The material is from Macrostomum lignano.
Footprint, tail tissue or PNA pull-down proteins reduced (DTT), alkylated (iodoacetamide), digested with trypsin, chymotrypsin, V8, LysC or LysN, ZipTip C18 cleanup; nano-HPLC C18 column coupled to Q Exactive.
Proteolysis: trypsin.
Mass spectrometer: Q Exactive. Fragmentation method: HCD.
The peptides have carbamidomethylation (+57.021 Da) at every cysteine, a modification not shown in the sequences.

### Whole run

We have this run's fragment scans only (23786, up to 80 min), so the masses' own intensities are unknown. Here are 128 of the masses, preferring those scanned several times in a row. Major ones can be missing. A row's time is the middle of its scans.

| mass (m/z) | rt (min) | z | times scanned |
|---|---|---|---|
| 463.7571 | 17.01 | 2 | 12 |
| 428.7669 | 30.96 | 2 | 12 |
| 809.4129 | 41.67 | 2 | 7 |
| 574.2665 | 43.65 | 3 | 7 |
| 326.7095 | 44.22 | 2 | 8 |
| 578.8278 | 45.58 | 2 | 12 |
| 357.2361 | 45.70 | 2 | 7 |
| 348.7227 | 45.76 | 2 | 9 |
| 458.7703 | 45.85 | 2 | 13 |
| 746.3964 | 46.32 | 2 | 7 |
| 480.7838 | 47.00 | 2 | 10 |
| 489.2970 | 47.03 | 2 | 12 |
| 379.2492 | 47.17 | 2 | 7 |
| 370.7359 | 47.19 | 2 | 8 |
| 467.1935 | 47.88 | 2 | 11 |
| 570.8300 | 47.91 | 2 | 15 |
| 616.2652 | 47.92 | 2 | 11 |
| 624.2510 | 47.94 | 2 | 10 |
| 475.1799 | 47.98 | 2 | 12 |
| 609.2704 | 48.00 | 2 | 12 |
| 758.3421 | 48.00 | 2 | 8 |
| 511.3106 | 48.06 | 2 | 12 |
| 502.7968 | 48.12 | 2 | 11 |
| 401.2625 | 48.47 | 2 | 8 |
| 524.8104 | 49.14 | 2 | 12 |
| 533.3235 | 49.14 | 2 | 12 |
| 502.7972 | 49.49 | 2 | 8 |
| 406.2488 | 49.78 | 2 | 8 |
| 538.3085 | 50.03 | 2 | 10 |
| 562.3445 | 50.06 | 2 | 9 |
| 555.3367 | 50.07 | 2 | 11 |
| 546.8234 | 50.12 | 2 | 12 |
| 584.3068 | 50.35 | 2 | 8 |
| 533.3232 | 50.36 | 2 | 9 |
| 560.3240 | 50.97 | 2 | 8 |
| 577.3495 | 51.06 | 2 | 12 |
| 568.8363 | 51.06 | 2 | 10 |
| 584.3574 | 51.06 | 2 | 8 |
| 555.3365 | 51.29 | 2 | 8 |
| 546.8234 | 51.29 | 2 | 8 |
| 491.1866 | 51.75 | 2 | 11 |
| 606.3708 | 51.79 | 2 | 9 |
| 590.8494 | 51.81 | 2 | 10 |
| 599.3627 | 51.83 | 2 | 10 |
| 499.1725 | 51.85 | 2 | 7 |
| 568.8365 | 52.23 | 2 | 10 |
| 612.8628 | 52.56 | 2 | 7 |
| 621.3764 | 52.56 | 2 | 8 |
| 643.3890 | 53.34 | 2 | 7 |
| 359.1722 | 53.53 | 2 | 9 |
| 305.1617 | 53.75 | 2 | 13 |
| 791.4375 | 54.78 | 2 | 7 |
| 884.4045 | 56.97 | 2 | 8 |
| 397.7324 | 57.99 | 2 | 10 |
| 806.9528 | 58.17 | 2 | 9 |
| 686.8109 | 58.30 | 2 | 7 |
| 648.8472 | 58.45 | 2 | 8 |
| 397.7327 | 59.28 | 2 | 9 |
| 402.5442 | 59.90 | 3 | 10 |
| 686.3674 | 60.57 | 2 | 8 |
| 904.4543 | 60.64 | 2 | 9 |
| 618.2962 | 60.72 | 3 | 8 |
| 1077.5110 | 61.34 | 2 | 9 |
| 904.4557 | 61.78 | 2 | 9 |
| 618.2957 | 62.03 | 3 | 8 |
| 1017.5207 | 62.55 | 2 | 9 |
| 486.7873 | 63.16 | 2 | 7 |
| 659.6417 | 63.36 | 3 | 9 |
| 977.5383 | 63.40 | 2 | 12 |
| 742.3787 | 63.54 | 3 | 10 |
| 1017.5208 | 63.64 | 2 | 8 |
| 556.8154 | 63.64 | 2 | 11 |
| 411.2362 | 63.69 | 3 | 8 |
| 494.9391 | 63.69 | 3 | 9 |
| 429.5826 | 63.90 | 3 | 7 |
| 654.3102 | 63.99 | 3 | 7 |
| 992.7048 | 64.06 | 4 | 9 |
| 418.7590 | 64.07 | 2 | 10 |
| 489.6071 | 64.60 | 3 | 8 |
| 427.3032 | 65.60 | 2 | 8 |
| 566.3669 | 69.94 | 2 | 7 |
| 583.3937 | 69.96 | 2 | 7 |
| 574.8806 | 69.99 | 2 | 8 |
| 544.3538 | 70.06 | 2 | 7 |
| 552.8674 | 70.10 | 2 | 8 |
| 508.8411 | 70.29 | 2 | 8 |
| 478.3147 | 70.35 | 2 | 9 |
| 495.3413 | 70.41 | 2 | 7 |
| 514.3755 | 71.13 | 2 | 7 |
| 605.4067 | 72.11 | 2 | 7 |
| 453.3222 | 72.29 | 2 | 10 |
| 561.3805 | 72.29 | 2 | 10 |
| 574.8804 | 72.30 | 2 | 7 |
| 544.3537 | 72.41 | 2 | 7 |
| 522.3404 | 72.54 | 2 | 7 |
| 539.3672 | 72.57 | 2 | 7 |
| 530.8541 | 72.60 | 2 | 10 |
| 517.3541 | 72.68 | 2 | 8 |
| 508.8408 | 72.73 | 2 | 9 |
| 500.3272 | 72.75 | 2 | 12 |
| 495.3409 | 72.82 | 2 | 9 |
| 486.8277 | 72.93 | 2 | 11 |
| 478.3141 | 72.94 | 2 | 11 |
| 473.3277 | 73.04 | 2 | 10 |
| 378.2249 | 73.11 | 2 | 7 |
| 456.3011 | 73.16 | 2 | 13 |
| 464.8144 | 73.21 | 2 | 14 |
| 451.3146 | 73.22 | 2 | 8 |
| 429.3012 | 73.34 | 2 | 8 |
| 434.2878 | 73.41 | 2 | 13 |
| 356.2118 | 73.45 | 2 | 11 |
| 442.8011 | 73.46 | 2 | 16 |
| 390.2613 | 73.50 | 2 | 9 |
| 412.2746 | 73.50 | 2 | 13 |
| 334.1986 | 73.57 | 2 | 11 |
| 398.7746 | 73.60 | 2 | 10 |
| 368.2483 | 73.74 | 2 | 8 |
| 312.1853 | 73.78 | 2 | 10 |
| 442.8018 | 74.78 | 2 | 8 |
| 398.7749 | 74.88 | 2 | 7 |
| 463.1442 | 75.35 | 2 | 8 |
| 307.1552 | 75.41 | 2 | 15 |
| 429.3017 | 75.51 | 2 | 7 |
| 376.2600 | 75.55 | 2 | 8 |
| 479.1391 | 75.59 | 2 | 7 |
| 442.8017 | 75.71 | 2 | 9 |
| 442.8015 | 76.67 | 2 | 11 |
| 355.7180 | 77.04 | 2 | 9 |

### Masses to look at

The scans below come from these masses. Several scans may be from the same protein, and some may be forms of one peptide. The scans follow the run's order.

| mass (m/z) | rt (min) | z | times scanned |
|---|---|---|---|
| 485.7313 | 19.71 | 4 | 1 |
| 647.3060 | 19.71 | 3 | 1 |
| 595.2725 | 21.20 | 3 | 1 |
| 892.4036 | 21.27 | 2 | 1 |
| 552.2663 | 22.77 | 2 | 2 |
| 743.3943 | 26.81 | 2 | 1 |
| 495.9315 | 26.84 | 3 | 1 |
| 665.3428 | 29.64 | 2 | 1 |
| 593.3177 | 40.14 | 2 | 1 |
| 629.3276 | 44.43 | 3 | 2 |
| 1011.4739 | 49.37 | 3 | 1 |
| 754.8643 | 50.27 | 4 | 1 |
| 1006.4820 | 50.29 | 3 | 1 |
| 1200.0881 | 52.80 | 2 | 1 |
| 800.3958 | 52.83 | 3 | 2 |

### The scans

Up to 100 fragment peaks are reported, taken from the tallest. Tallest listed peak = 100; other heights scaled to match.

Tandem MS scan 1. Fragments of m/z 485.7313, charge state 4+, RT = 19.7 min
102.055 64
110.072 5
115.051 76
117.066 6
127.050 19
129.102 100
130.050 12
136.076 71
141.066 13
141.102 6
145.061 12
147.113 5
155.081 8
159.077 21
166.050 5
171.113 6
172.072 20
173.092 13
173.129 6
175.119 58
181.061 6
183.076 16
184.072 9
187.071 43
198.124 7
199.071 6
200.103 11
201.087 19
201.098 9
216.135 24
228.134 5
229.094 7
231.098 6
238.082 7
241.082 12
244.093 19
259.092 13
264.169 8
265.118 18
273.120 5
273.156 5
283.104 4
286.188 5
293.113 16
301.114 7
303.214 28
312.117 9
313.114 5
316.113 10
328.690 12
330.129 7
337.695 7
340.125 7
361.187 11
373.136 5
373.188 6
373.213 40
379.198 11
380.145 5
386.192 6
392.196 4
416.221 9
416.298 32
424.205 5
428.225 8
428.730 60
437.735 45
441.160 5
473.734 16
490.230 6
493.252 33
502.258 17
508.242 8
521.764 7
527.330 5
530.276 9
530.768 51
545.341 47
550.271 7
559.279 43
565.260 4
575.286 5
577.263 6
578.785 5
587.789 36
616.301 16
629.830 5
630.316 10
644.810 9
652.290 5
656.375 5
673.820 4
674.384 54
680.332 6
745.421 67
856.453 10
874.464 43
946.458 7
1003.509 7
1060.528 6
Annotation:
- y1 +R, 175.119
- y2 +K, 303.214
- y3 +I, 416.298
- y4 +E, 545.341
- y5 +E, 674.384
- y5^2, 337.695
- y6 +A, 745.421
- y6^2, 373.213
- y7 +E, 874.464
- y7^2, 437.735
- y8 +E, 1003.509
- y8^2, 502.258
- y9 +G, 1060.528
- y9^2, 530.768
- y10^2 +G, 559.279
- y10^3, 373.188
- y11^2 +G, 587.789
- y11^3, 392.196
- y12^2 +G, 616.301
- y13^2 +G, 644.810
- b2 +SK, 216.135
- b3 +Y, 379.198
- b4 +E, 508.242
- b6 +SG, 652.290
- y2-NH3, 286.188
- y4-H2O, 527.330
- y4-H2O^2, 264.169
- y5-H2O, 656.375
- y5-H2O^2, 328.690
- y7-H2O, 856.453
- y7-H2O^2, 428.730
- y8-H2O^2, 493.252
- y9-H2O^2, 521.764
- y10-H2O^2, 550.271
- y11-H2O^2, 578.785
- b2-H2O, 198.124
- b3-H2O, 361.187
- b4-H2O, 490.230
- b5-H2O, 577.263
- internal GG, 115.051
- internal SG-CO, 117.066
- internal SG-H2O, 127.050
- internal SG, 145.061
- internal GE-CO, 159.077
- internal GGG, 172.072
- internal EA-CO, 173.092
- internal EA-H2O, 183.076
- internal GE, 187.071
- internal EA, 201.087
- internal GGGG, 229.094
- internal EE-CO, 231.098
- internal EE-H2O, 241.082
- internal GGE, 244.093
- internal EE, 259.092
- internal YE-CO, 265.118
- internal YE, 293.113
- internal GGGE, 301.114
- internal EEA-H2O, 312.117
- internal GEE, 316.113
- internal EEA, 330.129
- internal GGEE, 373.136
- internal YES, 380.145
- E immonium, 102.055
- Y immonium, 136.076
Putative peptide: SKYESGGGGGGEEAEEIKR (0.99)

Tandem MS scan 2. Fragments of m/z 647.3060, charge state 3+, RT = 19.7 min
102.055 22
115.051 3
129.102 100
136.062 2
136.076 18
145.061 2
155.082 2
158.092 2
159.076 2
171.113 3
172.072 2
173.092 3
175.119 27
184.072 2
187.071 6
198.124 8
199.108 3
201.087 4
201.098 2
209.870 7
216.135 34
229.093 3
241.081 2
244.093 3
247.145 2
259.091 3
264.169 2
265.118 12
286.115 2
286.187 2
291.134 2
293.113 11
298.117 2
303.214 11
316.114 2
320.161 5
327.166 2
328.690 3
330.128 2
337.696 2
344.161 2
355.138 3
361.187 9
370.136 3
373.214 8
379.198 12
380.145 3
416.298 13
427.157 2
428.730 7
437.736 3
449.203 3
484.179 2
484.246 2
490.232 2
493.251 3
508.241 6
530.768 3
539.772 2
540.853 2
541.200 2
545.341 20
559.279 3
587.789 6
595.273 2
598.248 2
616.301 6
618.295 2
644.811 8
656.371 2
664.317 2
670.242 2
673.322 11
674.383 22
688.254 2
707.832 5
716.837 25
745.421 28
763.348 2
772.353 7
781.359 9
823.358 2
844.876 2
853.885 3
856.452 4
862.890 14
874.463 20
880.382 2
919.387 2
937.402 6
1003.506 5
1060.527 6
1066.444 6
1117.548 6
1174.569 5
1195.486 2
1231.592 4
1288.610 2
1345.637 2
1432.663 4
Same neutral mass as scan 1, in a different charge state and at about the same time. Shared peaks include that scan's y7^2, y8, y9, y9^2, y10^2, y11^2, y12^2 and y13^2.
Annotation:
- y1 +R, 175.119
- y2 +K, 303.214
- y3 +I, 416.298
- y4 +E, 545.341
- y5 +E, 674.383
- y5^2, 337.696
- y6 +A, 745.421
- y6^2, 373.214
- y7 +E, 874.463
- y7^2, 437.736
- y8 +E, 1003.506
- y9 +G, 1060.527
- y9^2, 530.768
- y10 +G, 1117.548
- y10^2, 559.279
- y11 +G, 1174.569
- y11^2, 587.789
- y12 +G, 1231.592
- y12^2, 616.301
- y13 +G, 1288.610
- y13^2, 644.811
- y14 +G, 1345.637
- y14^2, 673.322
- y15 +S, 1432.663
- y15^2, 716.837
- y16^2 +E, 781.359
- y17^2 +Y, 862.890
- y18^3 +K, 618.295
- b2 +SK, 216.135
- b3 +Y, 379.198
- b4 +E, 508.241
- b5 +S, 595.273
- b9, 823.358
- b10 +G, 880.382
- b11 +G, 937.402
- b12 +E, 1066.444
- b13 +E, 1195.486
- b13^2, 598.248
- y1-NH3, 158.092
- y2-NH3, 286.187
- y4-H2O^2, 264.169
- y5-H2O, 656.371
- y5-H2O^2, 328.690
- y7-H2O, 856.452
- y7-H2O^2, 428.730
- y8-H2O^2, 493.251
- y14-H2O^2, 664.317
- y15-H2O^2, 707.832
- y16-H2O^2, 772.353
- y17-H2O^2, 853.885
- b2-H2O, 198.124
- b2-NH3, 199.108
- b3-H2O, 361.187
- b4-H2O, 490.232
- b11-H2O, 919.387
- internal GG, 115.051
- internal SG, 145.061
- internal GE-CO, 159.076
- internal GGG, 172.072
- internal EA-CO, 173.092
- internal GE, 187.071
- internal EA, 201.087
- internal GGGG, 229.093
- internal EE-H2O, 241.081
- internal GGE, 244.093
- internal EE, 259.091
- internal YE-CO, 265.118
- internal YE, 293.113
- internal GEE, 316.114
- internal EEA, 330.128
- internal YES, 380.145
- E immonium, 102.055
- Y immonium, 136.076
Putative peptide: SKYESGGGGGGEEAEEIKR (0.99)

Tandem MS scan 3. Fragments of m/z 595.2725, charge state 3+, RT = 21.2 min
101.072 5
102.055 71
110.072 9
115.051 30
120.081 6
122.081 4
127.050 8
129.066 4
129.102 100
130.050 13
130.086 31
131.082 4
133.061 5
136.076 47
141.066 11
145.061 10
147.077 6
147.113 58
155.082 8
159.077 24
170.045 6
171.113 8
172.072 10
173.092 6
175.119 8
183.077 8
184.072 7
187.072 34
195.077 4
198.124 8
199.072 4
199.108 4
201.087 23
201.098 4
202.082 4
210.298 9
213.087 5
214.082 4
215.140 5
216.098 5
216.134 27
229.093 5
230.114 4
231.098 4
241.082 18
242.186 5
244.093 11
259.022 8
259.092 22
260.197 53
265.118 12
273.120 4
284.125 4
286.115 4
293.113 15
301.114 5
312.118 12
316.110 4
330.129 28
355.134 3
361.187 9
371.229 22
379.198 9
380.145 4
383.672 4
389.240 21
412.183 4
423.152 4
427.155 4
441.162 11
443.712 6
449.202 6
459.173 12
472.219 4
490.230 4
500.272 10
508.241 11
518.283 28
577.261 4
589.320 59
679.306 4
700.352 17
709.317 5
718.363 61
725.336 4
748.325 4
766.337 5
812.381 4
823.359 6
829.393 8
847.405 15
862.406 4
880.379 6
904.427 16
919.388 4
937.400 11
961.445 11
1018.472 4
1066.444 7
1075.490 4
Relative to scan 1, the neutral mass is about 156.10 Da lighter. The peaks in common include scan 1's b2, b3 and b4. Moved by the same mass: scan 1's y2 to 147.113 (y1 here), y3 to 260.197 (y2 here), y4 to 389.240 (y3 here), y5 to 518.283 (y4 here), y6 to 589.320 (y5 here).
Annotation:
- y1 +K, 147.113
- y2 +I, 260.197
- y3 +E, 389.240
- y4 +E, 518.283
- y5 +A, 589.320
- y6 +E, 718.363
- y7 +E, 847.405
- y8 +G, 904.427
- y9 +G, 961.445
- y10 +G, 1018.472
- y11 +G, 1075.490
- b2 +SK, 216.134
- b3 +Y, 379.198
- b4 +E, 508.241
- b7 +SGG, 709.317
- b8 +G, 766.337
- b8^2, 383.672
- b9 +G, 823.359
- b9^2, 412.183
- b10 +G, 880.379
- b11 +G, 937.400
- b12 +E, 1066.444
- y1-H2O, 129.102
- y1-NH3, 130.086
- y2-H2O, 242.186
- y3-H2O, 371.229
- y4-H2O, 500.272
- y6-H2O, 700.352
- y7-H2O, 829.393
- y8-H2O^2, 443.712
- y9-H2O^2, 472.219
- b2-H2O, 198.124
- b2-NH3, 199.108
- b3-H2O, 361.187
- b4-H2O, 490.230
- b5-H2O, 577.261
- b8-H2O, 748.325
- b11-H2O, 919.388
- internal GG, 115.051
- internal SG-H2O, 127.050
- internal SG, 145.061
- internal GE-CO, 159.077
- internal GGG, 172.072
- internal EA-CO, 173.092
- internal EA-H2O, 183.077
- internal SGG-H2O, 184.072
- internal GE, 187.072
- internal EA, 201.087
- internal SGG, 202.082
- internal GGGG, 229.093
- internal EE-CO, 231.098
- internal EE-H2O, 241.082
- internal GGE, 244.093
- internal EE, 259.092
- internal YE-CO, 265.118
- internal YE, 293.113
- internal GGGE, 301.114
- internal EEA-H2O, 312.118
- internal EEA, 330.129
- internal YES, 380.145
- internal EEAE, 459.173
- E immonium, 102.055
- Y immonium, 136.076
Putative peptide: SKYESGGGGGGEEAEEIK (0.99)

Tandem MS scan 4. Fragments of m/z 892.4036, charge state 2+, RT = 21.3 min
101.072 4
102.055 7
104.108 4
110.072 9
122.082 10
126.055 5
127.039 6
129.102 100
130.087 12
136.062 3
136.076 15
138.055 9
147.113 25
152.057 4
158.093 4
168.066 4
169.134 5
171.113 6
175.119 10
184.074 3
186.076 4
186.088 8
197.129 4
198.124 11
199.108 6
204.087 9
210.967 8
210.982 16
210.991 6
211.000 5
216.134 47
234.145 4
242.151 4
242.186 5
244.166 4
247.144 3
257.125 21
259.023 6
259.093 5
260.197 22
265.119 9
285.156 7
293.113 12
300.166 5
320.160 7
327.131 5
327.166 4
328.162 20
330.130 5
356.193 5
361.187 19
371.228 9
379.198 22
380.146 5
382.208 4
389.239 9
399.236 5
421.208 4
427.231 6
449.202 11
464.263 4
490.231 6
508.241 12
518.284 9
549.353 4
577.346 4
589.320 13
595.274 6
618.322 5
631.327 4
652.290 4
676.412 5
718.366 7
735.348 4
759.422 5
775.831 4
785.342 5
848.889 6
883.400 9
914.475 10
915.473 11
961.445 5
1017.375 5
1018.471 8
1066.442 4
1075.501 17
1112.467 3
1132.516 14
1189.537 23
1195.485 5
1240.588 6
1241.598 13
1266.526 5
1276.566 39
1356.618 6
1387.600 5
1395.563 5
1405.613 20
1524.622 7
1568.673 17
Same neutral mass as scan 3, at another charge and at about the same time. The peaks in common include scan 3's y2, y3, y4, y5, y6, y9, y10 and y11.
Annotation:
- y1 +K, 147.113
- y2 +I, 260.197
- y3 +E, 389.239
- y4 +E, 518.284
- y5 +A, 589.320
- y6 +E, 718.366
- y9 +GGE, 961.445
- y10 +G, 1018.471
- y11 +G, 1075.501
- y12 +G, 1132.516
- y13 +G, 1189.537
- y14 +S, 1276.566
- y15 +E, 1405.613
- y16 +Y, 1568.673
- y17^2 +K, 848.889
- b2 +SK, 216.134
- b3 +Y, 379.198
- b4 +E, 508.241
- b5 +S, 595.274
- b6 +G, 652.290
- b12, 1066.442
- b13 +E, 1195.485
- b14 +A, 1266.526
- b15 +E, 1395.563
- b16 +E, 1524.622
- y1-H2O, 129.102
- y1-NH3, 130.087
- y2-H2O, 242.186
- y3-H2O, 371.228
- y15-H2O, 1387.600
- y16-H2O^2, 775.831
- b2-H2O, 198.124
- b2-NH3, 199.108
- b3-H2O, 361.187
- b4-H2O, 490.231
- precursor-H2O^2, 883.400
- internal EE, 259.093
- internal YE-CO, 265.119
- internal YE, 293.113
- internal EEA, 330.130
- internal YES, 380.146
- internal KYE, 421.208
- E immonium, 102.055
- Y immonium, 136.076
Putative peptide: SKYESGGGGGGEEAEEIK (0.99)

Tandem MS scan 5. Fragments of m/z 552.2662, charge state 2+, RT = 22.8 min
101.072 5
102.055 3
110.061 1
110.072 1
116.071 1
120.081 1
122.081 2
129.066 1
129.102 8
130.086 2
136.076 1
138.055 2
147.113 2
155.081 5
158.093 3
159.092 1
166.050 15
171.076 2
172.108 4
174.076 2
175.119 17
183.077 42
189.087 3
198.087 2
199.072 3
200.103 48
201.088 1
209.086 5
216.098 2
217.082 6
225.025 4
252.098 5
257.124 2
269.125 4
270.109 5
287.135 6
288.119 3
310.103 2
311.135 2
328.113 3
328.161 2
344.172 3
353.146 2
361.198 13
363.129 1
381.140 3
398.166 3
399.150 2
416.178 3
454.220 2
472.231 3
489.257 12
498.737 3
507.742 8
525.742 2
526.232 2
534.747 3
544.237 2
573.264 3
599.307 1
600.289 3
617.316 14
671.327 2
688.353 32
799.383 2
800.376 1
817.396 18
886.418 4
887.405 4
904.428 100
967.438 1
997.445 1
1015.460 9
Annotation:
- y1 +R, 175.119
- y2 +W, 361.198
- y3 +Q, 489.257
- y4 +Q, 617.316
- y5 +A, 688.353
- y6 +E, 817.396
- y7 +S, 904.428
- b2 +AQ, 200.103
- b3 +S, 287.135
- b4 +E, 416.178
- y1-NH3, 158.093
- y2-NH3, 344.172
- y3-NH3, 472.231
- y4-H2O, 599.307
- y4-NH3, 600.289
- y5-NH3, 671.327
- y6-H2O, 799.383
- y6-NH3, 800.376
- y7-H2O, 886.418
- y7-NH3, 887.405
- y8-NH3, 1015.460
- y8-H2O^2, 507.742
- b2-NH3, 183.077
- b3-H2O, 269.125
- b3-NH3, 270.109
- b4-H2O, 398.166
- b4-NH3, 399.150
- a2, 172.108
- internal SE-CO, 189.087
- internal QS-H2O, 198.087
- internal SE-H2O, 199.072
- internal EA, 201.088
- internal QS, 216.098
- internal SE, 217.082
- internal QQ, 257.124
- internal SEA, 288.119
- internal AQQ, 328.161
- Q immonium, 101.072
- E immonium, 102.055
- W immonium, 159.092
Putative peptide: AQSEAQQWR (0.99)

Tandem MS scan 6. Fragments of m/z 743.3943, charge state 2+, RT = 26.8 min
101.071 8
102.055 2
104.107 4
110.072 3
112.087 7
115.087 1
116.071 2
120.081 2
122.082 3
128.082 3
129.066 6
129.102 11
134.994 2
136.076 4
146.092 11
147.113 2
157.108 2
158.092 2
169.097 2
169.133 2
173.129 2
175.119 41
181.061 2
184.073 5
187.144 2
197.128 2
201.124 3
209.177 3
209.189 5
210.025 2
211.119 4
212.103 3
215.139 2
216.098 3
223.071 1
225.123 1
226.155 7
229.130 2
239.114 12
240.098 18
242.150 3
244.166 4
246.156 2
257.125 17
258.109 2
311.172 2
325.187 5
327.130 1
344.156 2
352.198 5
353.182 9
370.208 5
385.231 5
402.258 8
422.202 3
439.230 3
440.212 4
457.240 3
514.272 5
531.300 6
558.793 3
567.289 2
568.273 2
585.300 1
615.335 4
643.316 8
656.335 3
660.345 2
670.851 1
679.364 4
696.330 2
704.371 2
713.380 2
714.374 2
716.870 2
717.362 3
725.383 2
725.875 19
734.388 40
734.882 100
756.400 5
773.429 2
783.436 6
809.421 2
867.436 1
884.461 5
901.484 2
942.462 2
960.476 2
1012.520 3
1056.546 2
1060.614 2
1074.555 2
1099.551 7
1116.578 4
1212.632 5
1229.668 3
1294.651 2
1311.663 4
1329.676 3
Annotation:
- y1 +R, 175.119
- y3 +AR, 402.258
- y4 +E, 531.300
- y5 +E, 660.345
- y6 +L, 773.429
- y7 +Q, 901.484
- y9 +SQ, 1116.578
- y9^2, 558.793
- y10 +L, 1229.668
- y10^2, 615.335
- y11^2 +Q, 679.364
- b2 +QQ, 257.125
- b3 +L, 370.208
- b4 +S, 457.240
- b5 +Q, 585.300
- b11, 1311.663
- b11^2, 656.335
- y1-H2O, 157.108
- y1-NH3, 158.092
- y3-NH3, 385.231
- y4-NH3, 514.272
- y5-NH3, 643.316
- y6-NH3, 756.400
- y7-NH3, 884.461
- y8-NH3, 1012.520
- y9-NH3, 1099.551
- y10-NH3, 1212.632
- y11-NH3^2, 670.851
- b2-H2O, 239.114
- b2-NH3, 240.098
- b3-H2O, 352.198
- b3-NH3, 353.182
- b4-H2O, 439.230
- b4-NH3, 440.212
- b5-H2O, 567.289
- b5-NH3, 568.273
- b6-NH3, 696.330
- b7-NH3, 809.421
- b11-NH3, 1294.651
- a1, 101.071
- a2, 229.130
- precursor-H2O^2, 734.388
- precursor-NH3^2, 734.882
- internal LS-CO, 173.129
- internal LS, 201.124
- internal SQ, 216.098
- internal QL, 242.150
- internal SQQ, 344.156
- E immonium, 102.055
- R-NH3 immonium, 112.087
Putative peptide: QQLSQQLEEARR (0.99)

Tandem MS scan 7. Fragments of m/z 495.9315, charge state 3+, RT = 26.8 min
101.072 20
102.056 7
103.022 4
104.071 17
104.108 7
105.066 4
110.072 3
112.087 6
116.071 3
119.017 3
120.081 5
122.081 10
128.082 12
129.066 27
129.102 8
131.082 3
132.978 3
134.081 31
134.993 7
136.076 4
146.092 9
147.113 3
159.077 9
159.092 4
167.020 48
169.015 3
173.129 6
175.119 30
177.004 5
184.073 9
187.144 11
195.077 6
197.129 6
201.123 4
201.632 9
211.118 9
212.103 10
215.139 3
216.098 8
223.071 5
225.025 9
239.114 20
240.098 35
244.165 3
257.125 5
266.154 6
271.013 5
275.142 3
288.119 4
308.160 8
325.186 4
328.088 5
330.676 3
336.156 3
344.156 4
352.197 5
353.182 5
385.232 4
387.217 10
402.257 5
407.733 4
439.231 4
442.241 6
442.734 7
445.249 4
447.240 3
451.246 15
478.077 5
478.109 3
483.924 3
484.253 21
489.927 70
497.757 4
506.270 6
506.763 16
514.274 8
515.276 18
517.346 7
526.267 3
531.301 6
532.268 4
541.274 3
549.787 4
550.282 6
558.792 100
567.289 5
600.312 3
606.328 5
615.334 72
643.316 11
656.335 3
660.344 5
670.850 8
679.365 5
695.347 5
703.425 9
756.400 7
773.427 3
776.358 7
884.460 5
Same neutral mass as scan 6, in a different charge state and at about the same time. Shared peaks include that scan's y1, y3, y4, y5, y6, y9^2, y10^2 and y11^2.
Annotation:
- y1 +R, 175.119
- y3 +AR, 402.257
- y3^2, 201.632
- y4 +E, 531.301
- y4^2, 266.154
- y5 +E, 660.344
- y5^2, 330.676
- y6 +L, 773.427
- y6^2, 387.217
- y7^2 +Q, 451.246
- y8^2 +Q, 515.276
- y9^2 +S, 558.792
- y10^2 +L, 615.334
- y11^2 +Q, 679.365
- b2 +QQ, 257.125
- b11^2, 656.335
- y3-NH3, 385.232
- y4-NH3, 514.274
- y5-NH3, 643.316
- y6-NH3, 756.400
- y7-NH3, 884.460
- y7-H2O^2, 442.241
- y7-NH3^2, 442.734
- y8-H2O^2, 506.270
- y8-NH3^2, 506.763
- y9-H2O^2, 549.787
- y9-NH3^2, 550.282
- y10-H2O^2, 606.328
- y11-NH3^2, 670.850
- b2-H2O, 239.114
- b2-NH3, 240.098
- b3-H2O, 352.197
- b3-NH3, 353.182
- b4-H2O, 439.231
- b5-H2O, 567.289
- b6-H2O, 695.347
- a1, 101.072
- precursor-H2O^3, 489.927
- internal LS-CO, 173.129
- internal LS, 201.123
- internal SQ, 216.098
- internal SQQ, 344.156
- E immonium, 102.056
- R-NH3 immonium, 112.087
Putative peptide: QQLSQQLEEARR (0.99)

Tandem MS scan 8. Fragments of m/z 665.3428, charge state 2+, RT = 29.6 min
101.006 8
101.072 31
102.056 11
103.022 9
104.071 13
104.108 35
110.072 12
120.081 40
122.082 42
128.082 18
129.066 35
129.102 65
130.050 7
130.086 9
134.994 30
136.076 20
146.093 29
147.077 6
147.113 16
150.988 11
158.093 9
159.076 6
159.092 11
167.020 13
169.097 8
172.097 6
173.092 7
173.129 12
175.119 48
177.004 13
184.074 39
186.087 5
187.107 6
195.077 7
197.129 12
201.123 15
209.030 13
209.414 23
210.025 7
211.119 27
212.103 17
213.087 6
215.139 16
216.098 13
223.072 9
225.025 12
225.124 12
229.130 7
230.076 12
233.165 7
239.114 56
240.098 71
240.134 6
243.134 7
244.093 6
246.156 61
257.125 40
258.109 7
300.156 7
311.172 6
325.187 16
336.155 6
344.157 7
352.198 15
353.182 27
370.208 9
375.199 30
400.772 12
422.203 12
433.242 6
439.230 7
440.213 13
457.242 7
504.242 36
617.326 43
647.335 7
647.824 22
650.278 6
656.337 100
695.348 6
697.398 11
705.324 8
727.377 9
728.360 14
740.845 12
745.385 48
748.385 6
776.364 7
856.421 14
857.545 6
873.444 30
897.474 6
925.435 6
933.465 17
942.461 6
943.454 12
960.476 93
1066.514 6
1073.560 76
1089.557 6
Compared with scan 7, this peptide measures about 156.10 Da lighter. The peaks in common include scan 7's b2 and y1. Shifted by that mass: that scan's y3 to 246.156 (y2 here), y4 to 375.199 (y3 here), y5 to 504.242 (y4 here), y6 to 617.326 (y5 here).
Annotation:
- y1 +R, 175.119
- y2 +A, 246.156
- y3 +E, 375.199
- y4 +E, 504.242
- y5 +L, 617.326
- y6 +Q, 745.385
- y7 +Q, 873.444
- y8 +S, 960.476
- y9 +L, 1073.560
- b2 +QQ, 257.125
- b3 +L, 370.208
- b4 +S, 457.242
- y1-NH3, 158.093
- y6-H2O, 727.377
- y6-NH3, 728.360
- y7-NH3, 856.421
- y8-H2O, 942.461
- y8-NH3, 943.454
- b2-H2O, 239.114
- b2-NH3, 240.098
- b3-H2O, 352.198
- b3-NH3, 353.182
- b4-H2O, 439.230
- b4-NH3, 440.213
- b6-H2O, 695.348
- b9-H2O, 1066.514
- a1, 101.072
- a2, 229.130
- precursor-H2O^2, 656.337
- internal LS-CO, 173.129
- internal LS, 201.123
- internal LE-CO, 215.139
- internal SQ, 216.098
- internal LE-H2O, 225.124
- internal LE, 243.134
- internal SQQ, 344.157
- E immonium, 102.056
Putative peptide: QQLSQQLEEAR (0.99)

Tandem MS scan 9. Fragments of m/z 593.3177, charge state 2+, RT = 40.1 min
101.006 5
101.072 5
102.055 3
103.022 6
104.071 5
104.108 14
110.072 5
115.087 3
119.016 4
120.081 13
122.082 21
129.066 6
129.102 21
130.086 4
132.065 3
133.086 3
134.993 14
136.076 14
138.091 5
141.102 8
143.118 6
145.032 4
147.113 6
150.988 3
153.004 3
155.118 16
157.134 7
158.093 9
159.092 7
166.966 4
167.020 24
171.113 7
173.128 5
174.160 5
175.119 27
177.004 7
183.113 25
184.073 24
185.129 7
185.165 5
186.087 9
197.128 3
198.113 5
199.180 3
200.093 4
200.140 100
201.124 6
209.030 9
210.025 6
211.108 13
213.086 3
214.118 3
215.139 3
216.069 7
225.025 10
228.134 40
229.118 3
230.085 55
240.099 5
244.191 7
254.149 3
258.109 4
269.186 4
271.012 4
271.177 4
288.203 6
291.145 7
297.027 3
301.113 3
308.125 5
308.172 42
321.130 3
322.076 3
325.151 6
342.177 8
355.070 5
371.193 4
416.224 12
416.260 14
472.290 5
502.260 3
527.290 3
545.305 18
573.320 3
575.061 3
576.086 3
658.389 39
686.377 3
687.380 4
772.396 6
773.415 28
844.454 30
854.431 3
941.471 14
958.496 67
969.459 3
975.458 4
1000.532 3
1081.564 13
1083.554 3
Annotation:
- y1 +R, 175.119
- y2 +L, 288.203
- y3 +Q, 416.260
- y4 +E, 545.305
- y5 +L, 658.389
- y6 +D, 773.415
- y7 +A, 844.454
- y8 +N, 958.496
- b2 +NL, 228.134
- b3 +N, 342.177
- y1-NH3, 158.093
- y2-NH3, 271.177
- y4-H2O, 527.290
- y8-NH3, 941.471
- b2-NH3, 211.108
- b3-NH3, 325.151
- a2, 200.140
- internal NA, 186.087
- internal DL-CO, 201.124
- internal DL, 229.118
- internal EQ-H2O, 240.099
- internal EQ, 258.109
- internal NAD, 301.113
- internal LEQ, 371.193
- Q immonium, 101.072
- E immonium, 102.055
Putative peptide: NLNADLEQLR (0.99)

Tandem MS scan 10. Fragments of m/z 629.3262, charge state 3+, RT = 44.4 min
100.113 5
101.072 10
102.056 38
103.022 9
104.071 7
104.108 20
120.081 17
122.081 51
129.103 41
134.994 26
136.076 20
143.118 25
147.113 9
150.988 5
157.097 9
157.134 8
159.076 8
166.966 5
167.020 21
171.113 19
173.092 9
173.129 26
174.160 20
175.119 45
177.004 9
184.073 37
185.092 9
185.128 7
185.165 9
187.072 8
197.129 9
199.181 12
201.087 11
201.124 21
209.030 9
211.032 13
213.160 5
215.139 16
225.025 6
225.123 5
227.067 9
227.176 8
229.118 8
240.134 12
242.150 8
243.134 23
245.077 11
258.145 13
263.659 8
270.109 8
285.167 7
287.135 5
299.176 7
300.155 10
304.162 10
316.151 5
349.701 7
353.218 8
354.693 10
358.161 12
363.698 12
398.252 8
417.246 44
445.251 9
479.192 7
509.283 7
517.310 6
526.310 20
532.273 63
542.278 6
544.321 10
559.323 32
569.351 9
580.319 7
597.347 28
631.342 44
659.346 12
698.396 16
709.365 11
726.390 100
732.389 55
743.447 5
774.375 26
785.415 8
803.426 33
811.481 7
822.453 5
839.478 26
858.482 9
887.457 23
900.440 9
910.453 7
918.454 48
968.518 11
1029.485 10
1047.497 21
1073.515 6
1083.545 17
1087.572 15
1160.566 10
Annotation:
- y1 +R, 175.119
- y2 +E, 304.162
- y3 +L, 417.246
- y4 +D, 532.273
- y5 +V, 631.342
- y6 +T, 732.389
- y7 +A, 803.426
- y8 +D, 918.454
- y9 +E, 1047.497
- b2 +QR, 285.167
- b3 +L, 398.252
- b4 +Q, 526.310
- b4^2, 263.659
- b5 +A, 597.347
- b5^2, 299.176
- b6 +E, 726.390
- b6^2, 363.698
- b7 +L, 839.478
- b8 +E, 968.518
- b9 +D, 1083.545
- b9^2, 542.278
- y2-NH3, 287.135
- y7-H2O, 785.415
- y8-H2O, 900.440
- y9-H2O, 1029.485
- b4-NH3, 509.283
- b5-NH3, 580.319
- b6-NH3, 709.365
- b6-H2O^2, 354.693
- b7-NH3, 822.453
- a1, 101.072
- a5, 569.351
- a6, 698.396
- a7, 811.481
- internal DA-CO, 159.076
- internal AT, 173.092
- internal TV-CO, 173.129
- internal DA, 187.072
- internal AE, 201.087
- internal TV, 201.124
- internal EL-CO, 215.139
- internal EL-H2O, 225.123
- internal ED-H2O, 227.067
- internal DL, 229.118
- internal LQ, 242.150
- internal EL, 243.134
- internal ED, 245.077
- internal TVD, 316.151
- internal LED, 358.161
- E immonium, 102.056
Putative peptide: QRLQAELEDATVDLER (0.99)
Probably co-isolated: AVSLLDDVGNVR/2 at m/z 629.35, with b2 171.113, b3 258.145, y4 445.251, y5 544.321, y6 659.346, y7 774.375, y8 887.457, y10 1087.572

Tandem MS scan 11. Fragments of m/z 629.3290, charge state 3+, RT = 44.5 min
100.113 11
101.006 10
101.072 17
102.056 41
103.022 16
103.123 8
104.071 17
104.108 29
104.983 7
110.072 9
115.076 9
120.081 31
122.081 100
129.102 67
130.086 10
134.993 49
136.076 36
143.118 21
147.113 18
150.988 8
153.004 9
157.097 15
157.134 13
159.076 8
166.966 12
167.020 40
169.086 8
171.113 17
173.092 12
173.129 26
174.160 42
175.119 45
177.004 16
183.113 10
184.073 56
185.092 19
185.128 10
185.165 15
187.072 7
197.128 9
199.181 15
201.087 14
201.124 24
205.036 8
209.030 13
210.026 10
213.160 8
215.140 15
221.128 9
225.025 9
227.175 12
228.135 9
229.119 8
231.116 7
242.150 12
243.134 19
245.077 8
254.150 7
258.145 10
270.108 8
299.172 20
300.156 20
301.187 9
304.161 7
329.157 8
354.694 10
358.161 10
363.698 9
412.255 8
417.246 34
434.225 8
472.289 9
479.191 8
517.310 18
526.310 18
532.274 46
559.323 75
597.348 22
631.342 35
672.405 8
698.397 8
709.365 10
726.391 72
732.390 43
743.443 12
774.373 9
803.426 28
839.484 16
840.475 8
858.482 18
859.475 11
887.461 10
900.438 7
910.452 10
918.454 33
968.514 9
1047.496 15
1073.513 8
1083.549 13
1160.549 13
The same precursor as scan 10 and at about the same time. Shared peaks include scan 10's y2, y3, y4, y5, y6, y7, y8 and y9.
Annotation:
- y1 +R, 175.119
- y2 +E, 304.161
- y3 +L, 417.246
- y4 +D, 532.274
- y5 +V, 631.342
- y6 +T, 732.390
- y7 +A, 803.426
- y8 +D, 918.454
- y9 +E, 1047.496
- b4, 526.310
- b5 +A, 597.348
- b6 +E, 726.391
- b6^2, 363.698
- b8 +LE, 968.514
- b9 +D, 1083.549
- y8-H2O, 900.438
- b6-NH3, 709.365
- b6-H2O^2, 354.694
- a1, 101.072
- a6, 698.397
- internal LED, 358.161
- E immonium, 102.056
Putative peptide: QRLQAELEDATVDLER (0.99)

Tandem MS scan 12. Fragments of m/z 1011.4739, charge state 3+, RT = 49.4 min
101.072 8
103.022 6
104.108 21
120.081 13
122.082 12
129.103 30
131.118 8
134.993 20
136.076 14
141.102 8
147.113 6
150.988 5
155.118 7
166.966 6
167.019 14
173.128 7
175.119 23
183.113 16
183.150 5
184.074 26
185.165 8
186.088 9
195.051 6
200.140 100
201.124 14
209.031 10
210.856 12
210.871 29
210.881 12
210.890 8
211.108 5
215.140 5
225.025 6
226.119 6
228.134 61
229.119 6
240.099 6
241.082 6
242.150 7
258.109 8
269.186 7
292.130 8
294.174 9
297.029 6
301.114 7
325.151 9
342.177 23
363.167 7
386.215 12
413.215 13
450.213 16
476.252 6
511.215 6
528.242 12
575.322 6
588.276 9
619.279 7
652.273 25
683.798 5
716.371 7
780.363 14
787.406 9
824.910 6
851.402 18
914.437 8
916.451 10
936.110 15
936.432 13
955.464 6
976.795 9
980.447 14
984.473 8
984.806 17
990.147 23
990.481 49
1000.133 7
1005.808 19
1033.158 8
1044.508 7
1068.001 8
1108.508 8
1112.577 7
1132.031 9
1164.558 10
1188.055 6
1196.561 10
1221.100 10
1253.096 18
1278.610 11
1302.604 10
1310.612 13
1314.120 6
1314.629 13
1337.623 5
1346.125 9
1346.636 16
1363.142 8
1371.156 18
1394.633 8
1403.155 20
Relative to scan 9, this peptide measures about 1846.78 Da heavier. Shared peaks include scan 9's b2, b3 and y1.
Annotation:
- y1 +R, 175.119
- y3 +M[+15.9949]Q, 450.213
- y5 +SD, 652.273
- y6 +K, 780.363
- y7 +A, 851.402
- y8 +E, 980.447
- y9 +Q, 1108.508
- y10^2 +E, 619.279
- y11^2 +E, 683.798
- y17^2, 1068.001
- y18^2 +Q, 1132.031
- y19^2 +E, 1196.561
- y20^2 +L, 1253.096
- y21^2 +D, 1310.612
- y22^2 +A, 1346.125
- y23^2 +N, 1403.155
- b2 +NL, 228.134
- b3 +N, 342.177
- b4 +A, 413.215
- b5 +D, 528.242
- y3-CH4SO, 386.215
- y5-CH4SO, 588.276
- y6-CH4SO, 716.371
- y7-CH4SO, 787.406
- y8-CH4SO, 916.451
- y9-CH4SO, 1044.508
- y19-CH4SO^2, 1164.558
- y19-NH3^2, 1188.055
- y20-CH4SO^2, 1221.100
- y21-CH4SO^2, 1278.610
- y22-NH3^2, 1337.623
- y23-CH4SO^2, 1371.156
- y23-NH3^2, 1394.633
- b2-NH3, 211.108
- b3-NH3, 325.151
- b5-NH3, 511.215
- b14-H2O^2, 824.910
- a2, 200.140
- precursor-CH4SO^3, 990.147
- precursor-NH3^3, 1005.808
- internal NAD, 301.114
- Q immonium, 101.072
- precursor-CH4SO^3 iso1, 990.481
- y22^2 iso1, 1346.636
Putative peptide: NLNADLEQLREQLEEEQEAKSDM[+15.9949]QR (0.90)

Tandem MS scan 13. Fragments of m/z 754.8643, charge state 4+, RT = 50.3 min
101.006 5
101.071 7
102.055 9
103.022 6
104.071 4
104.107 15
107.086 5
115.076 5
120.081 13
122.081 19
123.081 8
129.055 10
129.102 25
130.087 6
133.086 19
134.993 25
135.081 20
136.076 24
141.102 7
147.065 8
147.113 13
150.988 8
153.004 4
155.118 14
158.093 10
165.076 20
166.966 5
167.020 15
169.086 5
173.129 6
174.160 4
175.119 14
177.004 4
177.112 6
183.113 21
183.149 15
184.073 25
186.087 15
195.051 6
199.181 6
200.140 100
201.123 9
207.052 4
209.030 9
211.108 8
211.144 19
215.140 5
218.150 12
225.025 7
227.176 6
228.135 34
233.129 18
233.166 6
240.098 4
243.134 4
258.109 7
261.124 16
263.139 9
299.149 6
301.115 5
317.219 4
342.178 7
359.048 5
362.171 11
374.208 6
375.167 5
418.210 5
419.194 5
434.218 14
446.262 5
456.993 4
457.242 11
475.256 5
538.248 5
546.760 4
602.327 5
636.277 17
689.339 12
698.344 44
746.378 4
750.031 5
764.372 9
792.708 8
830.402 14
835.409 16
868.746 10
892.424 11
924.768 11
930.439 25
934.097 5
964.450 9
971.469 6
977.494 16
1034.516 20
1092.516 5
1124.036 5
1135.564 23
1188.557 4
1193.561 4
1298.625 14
Relative to scan 12, this peptide measures about 15.97 Da lighter. The peaks in common include scan 12's b2, b3 and y1. Moved by the same mass, divided by the ion's charge: scan 12's y9 to 1092.516, y18^2 to 1124.036, y19^2 to 1188.557.
Annotation:
- y1 +R, 175.119
- y3 +MQ, 434.218
- y5 +SD, 636.277
- y6 +K, 764.372
- y7 +A, 835.409
- y7^2, 418.210
- y8 +E, 964.450
- y9 +Q, 1092.516
- y9^2, 546.760
- y18^2, 1124.036
- y19^2 +E, 1188.557
- y19^3, 792.708
- y20^3 +L, 830.402
- y21^3 +D, 868.746
- y22^3 +A, 892.424
- y23^3 +N, 930.439
- b2 +NL, 228.135
- b3 +N, 342.178
- y1-NH3, 158.093
- y9-NH3^2, 538.248
- b2-NH3, 211.108
- a2, 200.140
- internal NAD, 301.115
- internal QEAK, 457.242
- Q immonium, 101.071
- E immonium, 102.055
Putative peptide: NLNADLEQLREQLEEEQEAKSDMQR (0.99)
Probably co-isolated: IPYTGPFTADEVAK/2 at m/z 754.88, with y1 147.113, b2 211.144, y2 218.150, y3 317.219, b3 374.208, y4 446.262, b4 475.256, y9 977.494, y10 1034.516, y11 1135.564, y12 1298.625

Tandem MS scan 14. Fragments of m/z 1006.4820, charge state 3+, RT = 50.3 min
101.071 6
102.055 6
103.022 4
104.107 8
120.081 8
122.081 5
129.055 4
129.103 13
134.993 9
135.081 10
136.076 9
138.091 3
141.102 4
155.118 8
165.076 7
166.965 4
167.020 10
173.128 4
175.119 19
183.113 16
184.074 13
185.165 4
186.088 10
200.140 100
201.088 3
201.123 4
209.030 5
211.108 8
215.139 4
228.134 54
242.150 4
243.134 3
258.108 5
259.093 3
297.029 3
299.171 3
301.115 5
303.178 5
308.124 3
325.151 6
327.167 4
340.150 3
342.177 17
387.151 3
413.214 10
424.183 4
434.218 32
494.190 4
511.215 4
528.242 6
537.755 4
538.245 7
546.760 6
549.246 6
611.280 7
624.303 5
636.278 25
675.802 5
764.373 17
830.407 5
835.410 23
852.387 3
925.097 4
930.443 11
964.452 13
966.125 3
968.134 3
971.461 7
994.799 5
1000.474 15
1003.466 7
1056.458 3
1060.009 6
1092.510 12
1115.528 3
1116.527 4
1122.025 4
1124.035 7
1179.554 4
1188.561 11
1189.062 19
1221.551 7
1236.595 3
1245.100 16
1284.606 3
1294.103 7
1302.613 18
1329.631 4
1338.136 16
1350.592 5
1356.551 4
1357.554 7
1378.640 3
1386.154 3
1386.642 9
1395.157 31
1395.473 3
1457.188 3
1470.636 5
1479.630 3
Annotation:
- y1 +R, 175.119
- y2 +Q, 303.178
- y3 +M, 434.218
- y4 +D, 549.246
- y5 +S, 636.278
- y6 +K, 764.373
- y7 +A, 835.410
- y8 +E, 964.452
- y9 +Q, 1092.510
- y9^2, 546.760
- y10 +E, 1221.551
- y10^2, 611.280
- y11 +E, 1350.592
- y11^2, 675.802
- y12 +E, 1479.630
- y16^2, 1003.466
- y17^2 +L, 1060.009
- y18^2 +Q, 1124.035
- y19^2 +E, 1188.561
- y20^2 +L, 1245.100
- y21^2 +D, 1302.613
- y22^2 +A, 1338.136
- y23^2 +N, 1395.157
- y23^3, 930.443
- y24^3 +L, 968.134
- b2 +NL, 228.134
- b3 +N, 342.177
- b4 +A, 413.214
- b5 +D, 528.242
- y9-H2O^2, 537.755
- y9-NH3^2, 538.245
- y14-NH3^2, 852.387
- y18-NH3^2, 1115.528
- y19-H2O^2, 1179.554
- y20-NH3^2, 1236.595
- y21-NH3^2, 1294.103
- y22-NH3^2, 1329.631
- y23-H2O^2, 1386.154
- y23-NH3^2, 1386.642
- b2-NH3, 211.108
- b3-NH3, 325.151
- b5-NH3, 511.215
- b6-NH3, 624.303
- a2, 200.140
- precursor-NH3^3, 1000.474
- internal NA, 186.088
- internal EA, 201.088
- internal LE-CO, 215.139
- internal QL, 242.150
- internal LE, 243.134
- internal EQ, 258.108
- internal EE, 259.093
- internal LNA, 299.171
- internal NAD, 301.115
- internal EEQ, 387.151
- Q immonium, 101.071
- E immonium, 102.055
- y19^2 iso1, 1189.062
Putative peptide: NLNADLEQLREQLEEEQEAKSDMQR selected as M+1 (0.99)

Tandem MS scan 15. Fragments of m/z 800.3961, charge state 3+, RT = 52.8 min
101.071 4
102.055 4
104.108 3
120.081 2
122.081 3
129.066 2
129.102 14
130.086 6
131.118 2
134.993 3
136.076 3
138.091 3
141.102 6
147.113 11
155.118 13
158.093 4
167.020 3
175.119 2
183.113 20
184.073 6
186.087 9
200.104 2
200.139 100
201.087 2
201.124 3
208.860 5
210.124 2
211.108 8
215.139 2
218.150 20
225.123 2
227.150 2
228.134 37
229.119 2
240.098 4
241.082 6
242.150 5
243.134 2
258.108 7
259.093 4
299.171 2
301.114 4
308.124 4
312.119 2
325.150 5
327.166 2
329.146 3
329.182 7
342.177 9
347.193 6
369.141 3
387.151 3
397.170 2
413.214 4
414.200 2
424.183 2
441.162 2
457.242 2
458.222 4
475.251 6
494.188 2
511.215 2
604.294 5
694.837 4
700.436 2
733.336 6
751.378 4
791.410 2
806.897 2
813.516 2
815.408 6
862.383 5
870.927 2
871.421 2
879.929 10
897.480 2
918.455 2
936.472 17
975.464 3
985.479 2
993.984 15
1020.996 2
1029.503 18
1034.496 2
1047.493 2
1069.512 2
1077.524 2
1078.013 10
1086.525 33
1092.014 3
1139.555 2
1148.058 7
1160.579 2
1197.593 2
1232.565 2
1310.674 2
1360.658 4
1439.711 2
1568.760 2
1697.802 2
Against scan 13, the neutral mass is about 617.26 Da lighter. The peaks in common include that scan's b2 and b3. Shifted by that mass, divided by the ion's charge: scan 13's y6 to 147.113 (y1 here), y7 to 218.150 (y2 here), y8 to 347.193 (y3 here), y9 to 475.251 (y4 here), y18^2 to 815.408 (y13^2 here).
Annotation:
- y1 +K, 147.113
- y2 +A, 218.150
- y3 +E, 347.193
- y4 +Q, 475.251
- y5 +E, 604.294
- y6 +E, 733.336
- y7 +E, 862.383
- y8 +L, 975.464
- y10 +EQ, 1232.565
- y11^2 +R, 694.837
- y12^2 +L, 751.378
- y13^2 +Q, 815.408
- y14^2 +E, 879.929
- y15^2 +L, 936.472
- y16^2 +D, 993.984
- y17^2 +A, 1029.503
- y18^2 +N, 1086.525
- b2 +NL, 228.134
- b3 +N, 342.177
- b4 +A, 413.214
- y1-H2O, 129.102
- y1-NH3, 130.086
- y2-NH3, 201.124
- y3-H2O, 329.182
- y4-H2O, 457.242
- y4-NH3, 458.222
- y13-NH3^2, 806.897
- y14-H2O^2, 870.927
- y14-NH3^2, 871.421
- y16-NH3^2, 985.479
- y17-NH3^2, 1020.996
- y18-H2O^2, 1077.524
- y18-NH3^2, 1078.013
- b2-H2O, 210.124
- b2-NH3, 211.108
- b3-NH3, 325.150
- b5-NH3, 511.215
- a2, 200.139
- internal NA-CO, 158.093
- internal NA, 186.087
- internal EA, 201.087
- internal LE-CO, 215.139
- internal LE-H2O, 225.123
- internal DL, 229.119
- internal EQ-H2O, 240.098
- internal EE-H2O, 241.082
- internal QL, 242.150
- internal LE, 243.134
- internal EQ, 258.108
- internal EE, 259.093
- internal LNA, 299.171
- internal NAD, 301.114
- internal QEA, 329.146
- internal EEQ-H2O, 369.141
- internal EEQ, 387.151
- internal LNAD, 414.200
- Q immonium, 101.071
- E immonium, 102.055
Putative peptide: NLNADLEQLREQLEEEQEAK (0.99)

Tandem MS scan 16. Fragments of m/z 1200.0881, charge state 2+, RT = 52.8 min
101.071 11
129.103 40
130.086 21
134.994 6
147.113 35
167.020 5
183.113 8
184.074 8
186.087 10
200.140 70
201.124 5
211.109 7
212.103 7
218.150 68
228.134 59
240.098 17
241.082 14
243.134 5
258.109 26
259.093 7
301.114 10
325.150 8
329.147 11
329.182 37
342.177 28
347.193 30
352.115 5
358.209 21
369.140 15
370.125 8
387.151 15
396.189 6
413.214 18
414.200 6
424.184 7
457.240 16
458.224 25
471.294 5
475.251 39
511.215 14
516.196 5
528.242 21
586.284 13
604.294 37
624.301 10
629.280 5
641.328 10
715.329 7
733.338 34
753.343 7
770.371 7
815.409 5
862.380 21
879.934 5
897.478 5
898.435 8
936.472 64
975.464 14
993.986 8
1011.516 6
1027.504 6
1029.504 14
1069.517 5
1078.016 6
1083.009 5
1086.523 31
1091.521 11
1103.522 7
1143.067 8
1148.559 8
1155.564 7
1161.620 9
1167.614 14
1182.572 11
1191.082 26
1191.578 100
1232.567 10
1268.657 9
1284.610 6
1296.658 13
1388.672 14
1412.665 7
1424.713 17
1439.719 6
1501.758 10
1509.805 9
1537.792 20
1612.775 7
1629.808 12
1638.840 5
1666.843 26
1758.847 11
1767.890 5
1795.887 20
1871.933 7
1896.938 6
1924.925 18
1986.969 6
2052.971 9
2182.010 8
Same neutral mass as scan 15, at another charge and at about the same time. Shared peaks include scan 15's y8, y10, y13^2, y14^2, y15^2, y16^2, y17^2 and y18^2.
Annotation:
- y1 +K, 147.113
- y2 +A, 218.150
- y3 +E, 347.193
- y4 +Q, 475.251
- y5 +E, 604.294
- y6 +E, 733.338
- y7 +E, 862.380
- y8 +L, 975.464
- y9 +Q, 1103.522
- y10 +E, 1232.567
- y11 +R, 1388.672
- y12 +L, 1501.758
- y13 +Q, 1629.808
- y13^2, 815.409
- y14 +E, 1758.847
- y14^2, 879.934
- y15 +L, 1871.933
- y15^2, 936.472
- y16 +D, 1986.969
- y16^2, 993.986
- y17^2 +A, 1029.504
- y18^2 +N, 1086.523
- y19^2 +L, 1143.067
- b2 +NL, 228.134
- b3 +N, 342.177
- b4 +A, 413.214
- b5 +D, 528.242
- b6 +L, 641.328
- b7 +E, 770.371
- b8 +Q, 898.435
- b9 +L, 1011.516
- b10 +R, 1167.614
- b11 +E, 1296.658
- b12 +Q, 1424.713
- b13 +L, 1537.792
- b14 +E, 1666.843
- b15 +E, 1795.887
- b16 +E, 1924.925
- b17 +Q, 2052.971
- b18 +E, 2182.010
- b18^2, 1091.521
- y1-H2O, 129.103
- y1-NH3, 130.086
- y2-NH3, 201.124
- y3-H2O, 329.182
- y4-H2O, 457.240
- y4-NH3, 458.224
- y5-H2O, 586.284
- y6-H2O, 715.329
- y13-NH3, 1612.775
- y18-NH3^2, 1078.016
- b2-NH3, 211.109
- b3-NH3, 325.150
- b4-NH3, 396.189
- b5-NH3, 511.215
- b6-NH3, 624.301
- b7-NH3, 753.343
- b18-NH3^2, 1083.009
- a2, 200.140
- a11, 1268.657
- a13, 1509.805
- a14, 1638.840
- a15, 1767.890
- a16, 1896.938
- precursor-H2O^2, 1191.082
- precursor-NH3^2, 1191.578
- internal NA, 186.087
- internal EQ-H2O, 240.098
- internal EE-H2O, 241.082
- internal LE, 243.134
- internal EQ, 258.109
- internal EE, 259.093
- internal NAD, 301.114
- internal QEA, 329.147
- internal EEQ-H2O, 369.140
- internal EEQ, 387.151
- internal LNAD, 414.200
- internal EEEQ, 516.196
- Q immonium, 101.071
Putative peptide: NLNADLEQLREQLEEEQEAK (0.99)

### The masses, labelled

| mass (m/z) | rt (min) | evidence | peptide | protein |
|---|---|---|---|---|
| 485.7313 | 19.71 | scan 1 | SKYESGGGGGGEEAEEIKR | Paramyosin (A0A1I8JI03) |
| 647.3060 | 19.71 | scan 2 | SKYESGGGGGGEEAEEIKR | Paramyosin (A0A1I8JI03) |
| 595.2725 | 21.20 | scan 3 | SKYESGGGGGGEEAEEIK | Paramyosin (A0A1I8JI03) |
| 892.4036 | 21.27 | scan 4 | SKYESGGGGGGEEAEEIK | Paramyosin (A0A1I8JI03) |
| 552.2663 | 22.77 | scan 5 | AQSEAQQWR | Paramyosin (A0A1I8JI03) |
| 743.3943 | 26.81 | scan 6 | QQLSQQLEEARR | Paramyosin (A0A1I8JI03) |
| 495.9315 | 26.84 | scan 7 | QQLSQQLEEARR | Paramyosin (A0A1I8JI03) |
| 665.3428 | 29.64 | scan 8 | QQLSQQLEEAR | Paramyosin (A0A1I8JI03) |
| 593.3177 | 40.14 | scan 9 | NLNADLEQLR | Paramyosin (A0A1I8JI03) |
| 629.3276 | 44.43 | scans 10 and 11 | QRLQAELEDATVDLER | Paramyosin (A0A1I8JI03) |
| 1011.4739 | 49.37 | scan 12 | NLNADLEQLREQLEEEQEAKSDM[+15.9949]QR | Paramyosin (A0A1I8JI03) |
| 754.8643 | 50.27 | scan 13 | NLNADLEQLREQLEEEQEAKSDMQR | Paramyosin (A0A1I8JI03) |
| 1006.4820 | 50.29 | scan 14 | NLNADLEQLREQLEEEQEAKSDMQR selected as M+1 | Paramyosin (A0A1I8JI03) |
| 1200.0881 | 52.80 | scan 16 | NLNADLEQLREQLEEEQEAK | Paramyosin (A0A1I8JI03) |
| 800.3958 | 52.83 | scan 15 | NLNADLEQLREQLEEEQEAK | Paramyosin (A0A1I8JI03) |

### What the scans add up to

- Scans 1, 2, 3, 4, 5, 6, 7, 8, 9, 10, 11, 12, 13, 14, 15 and 16: 9 peptides of Paramyosin (A0A1I8JI03). These scans cover residues 1332-1343, 1361-1385, 1390-1417 and 1445-1460 of its 1988 residues.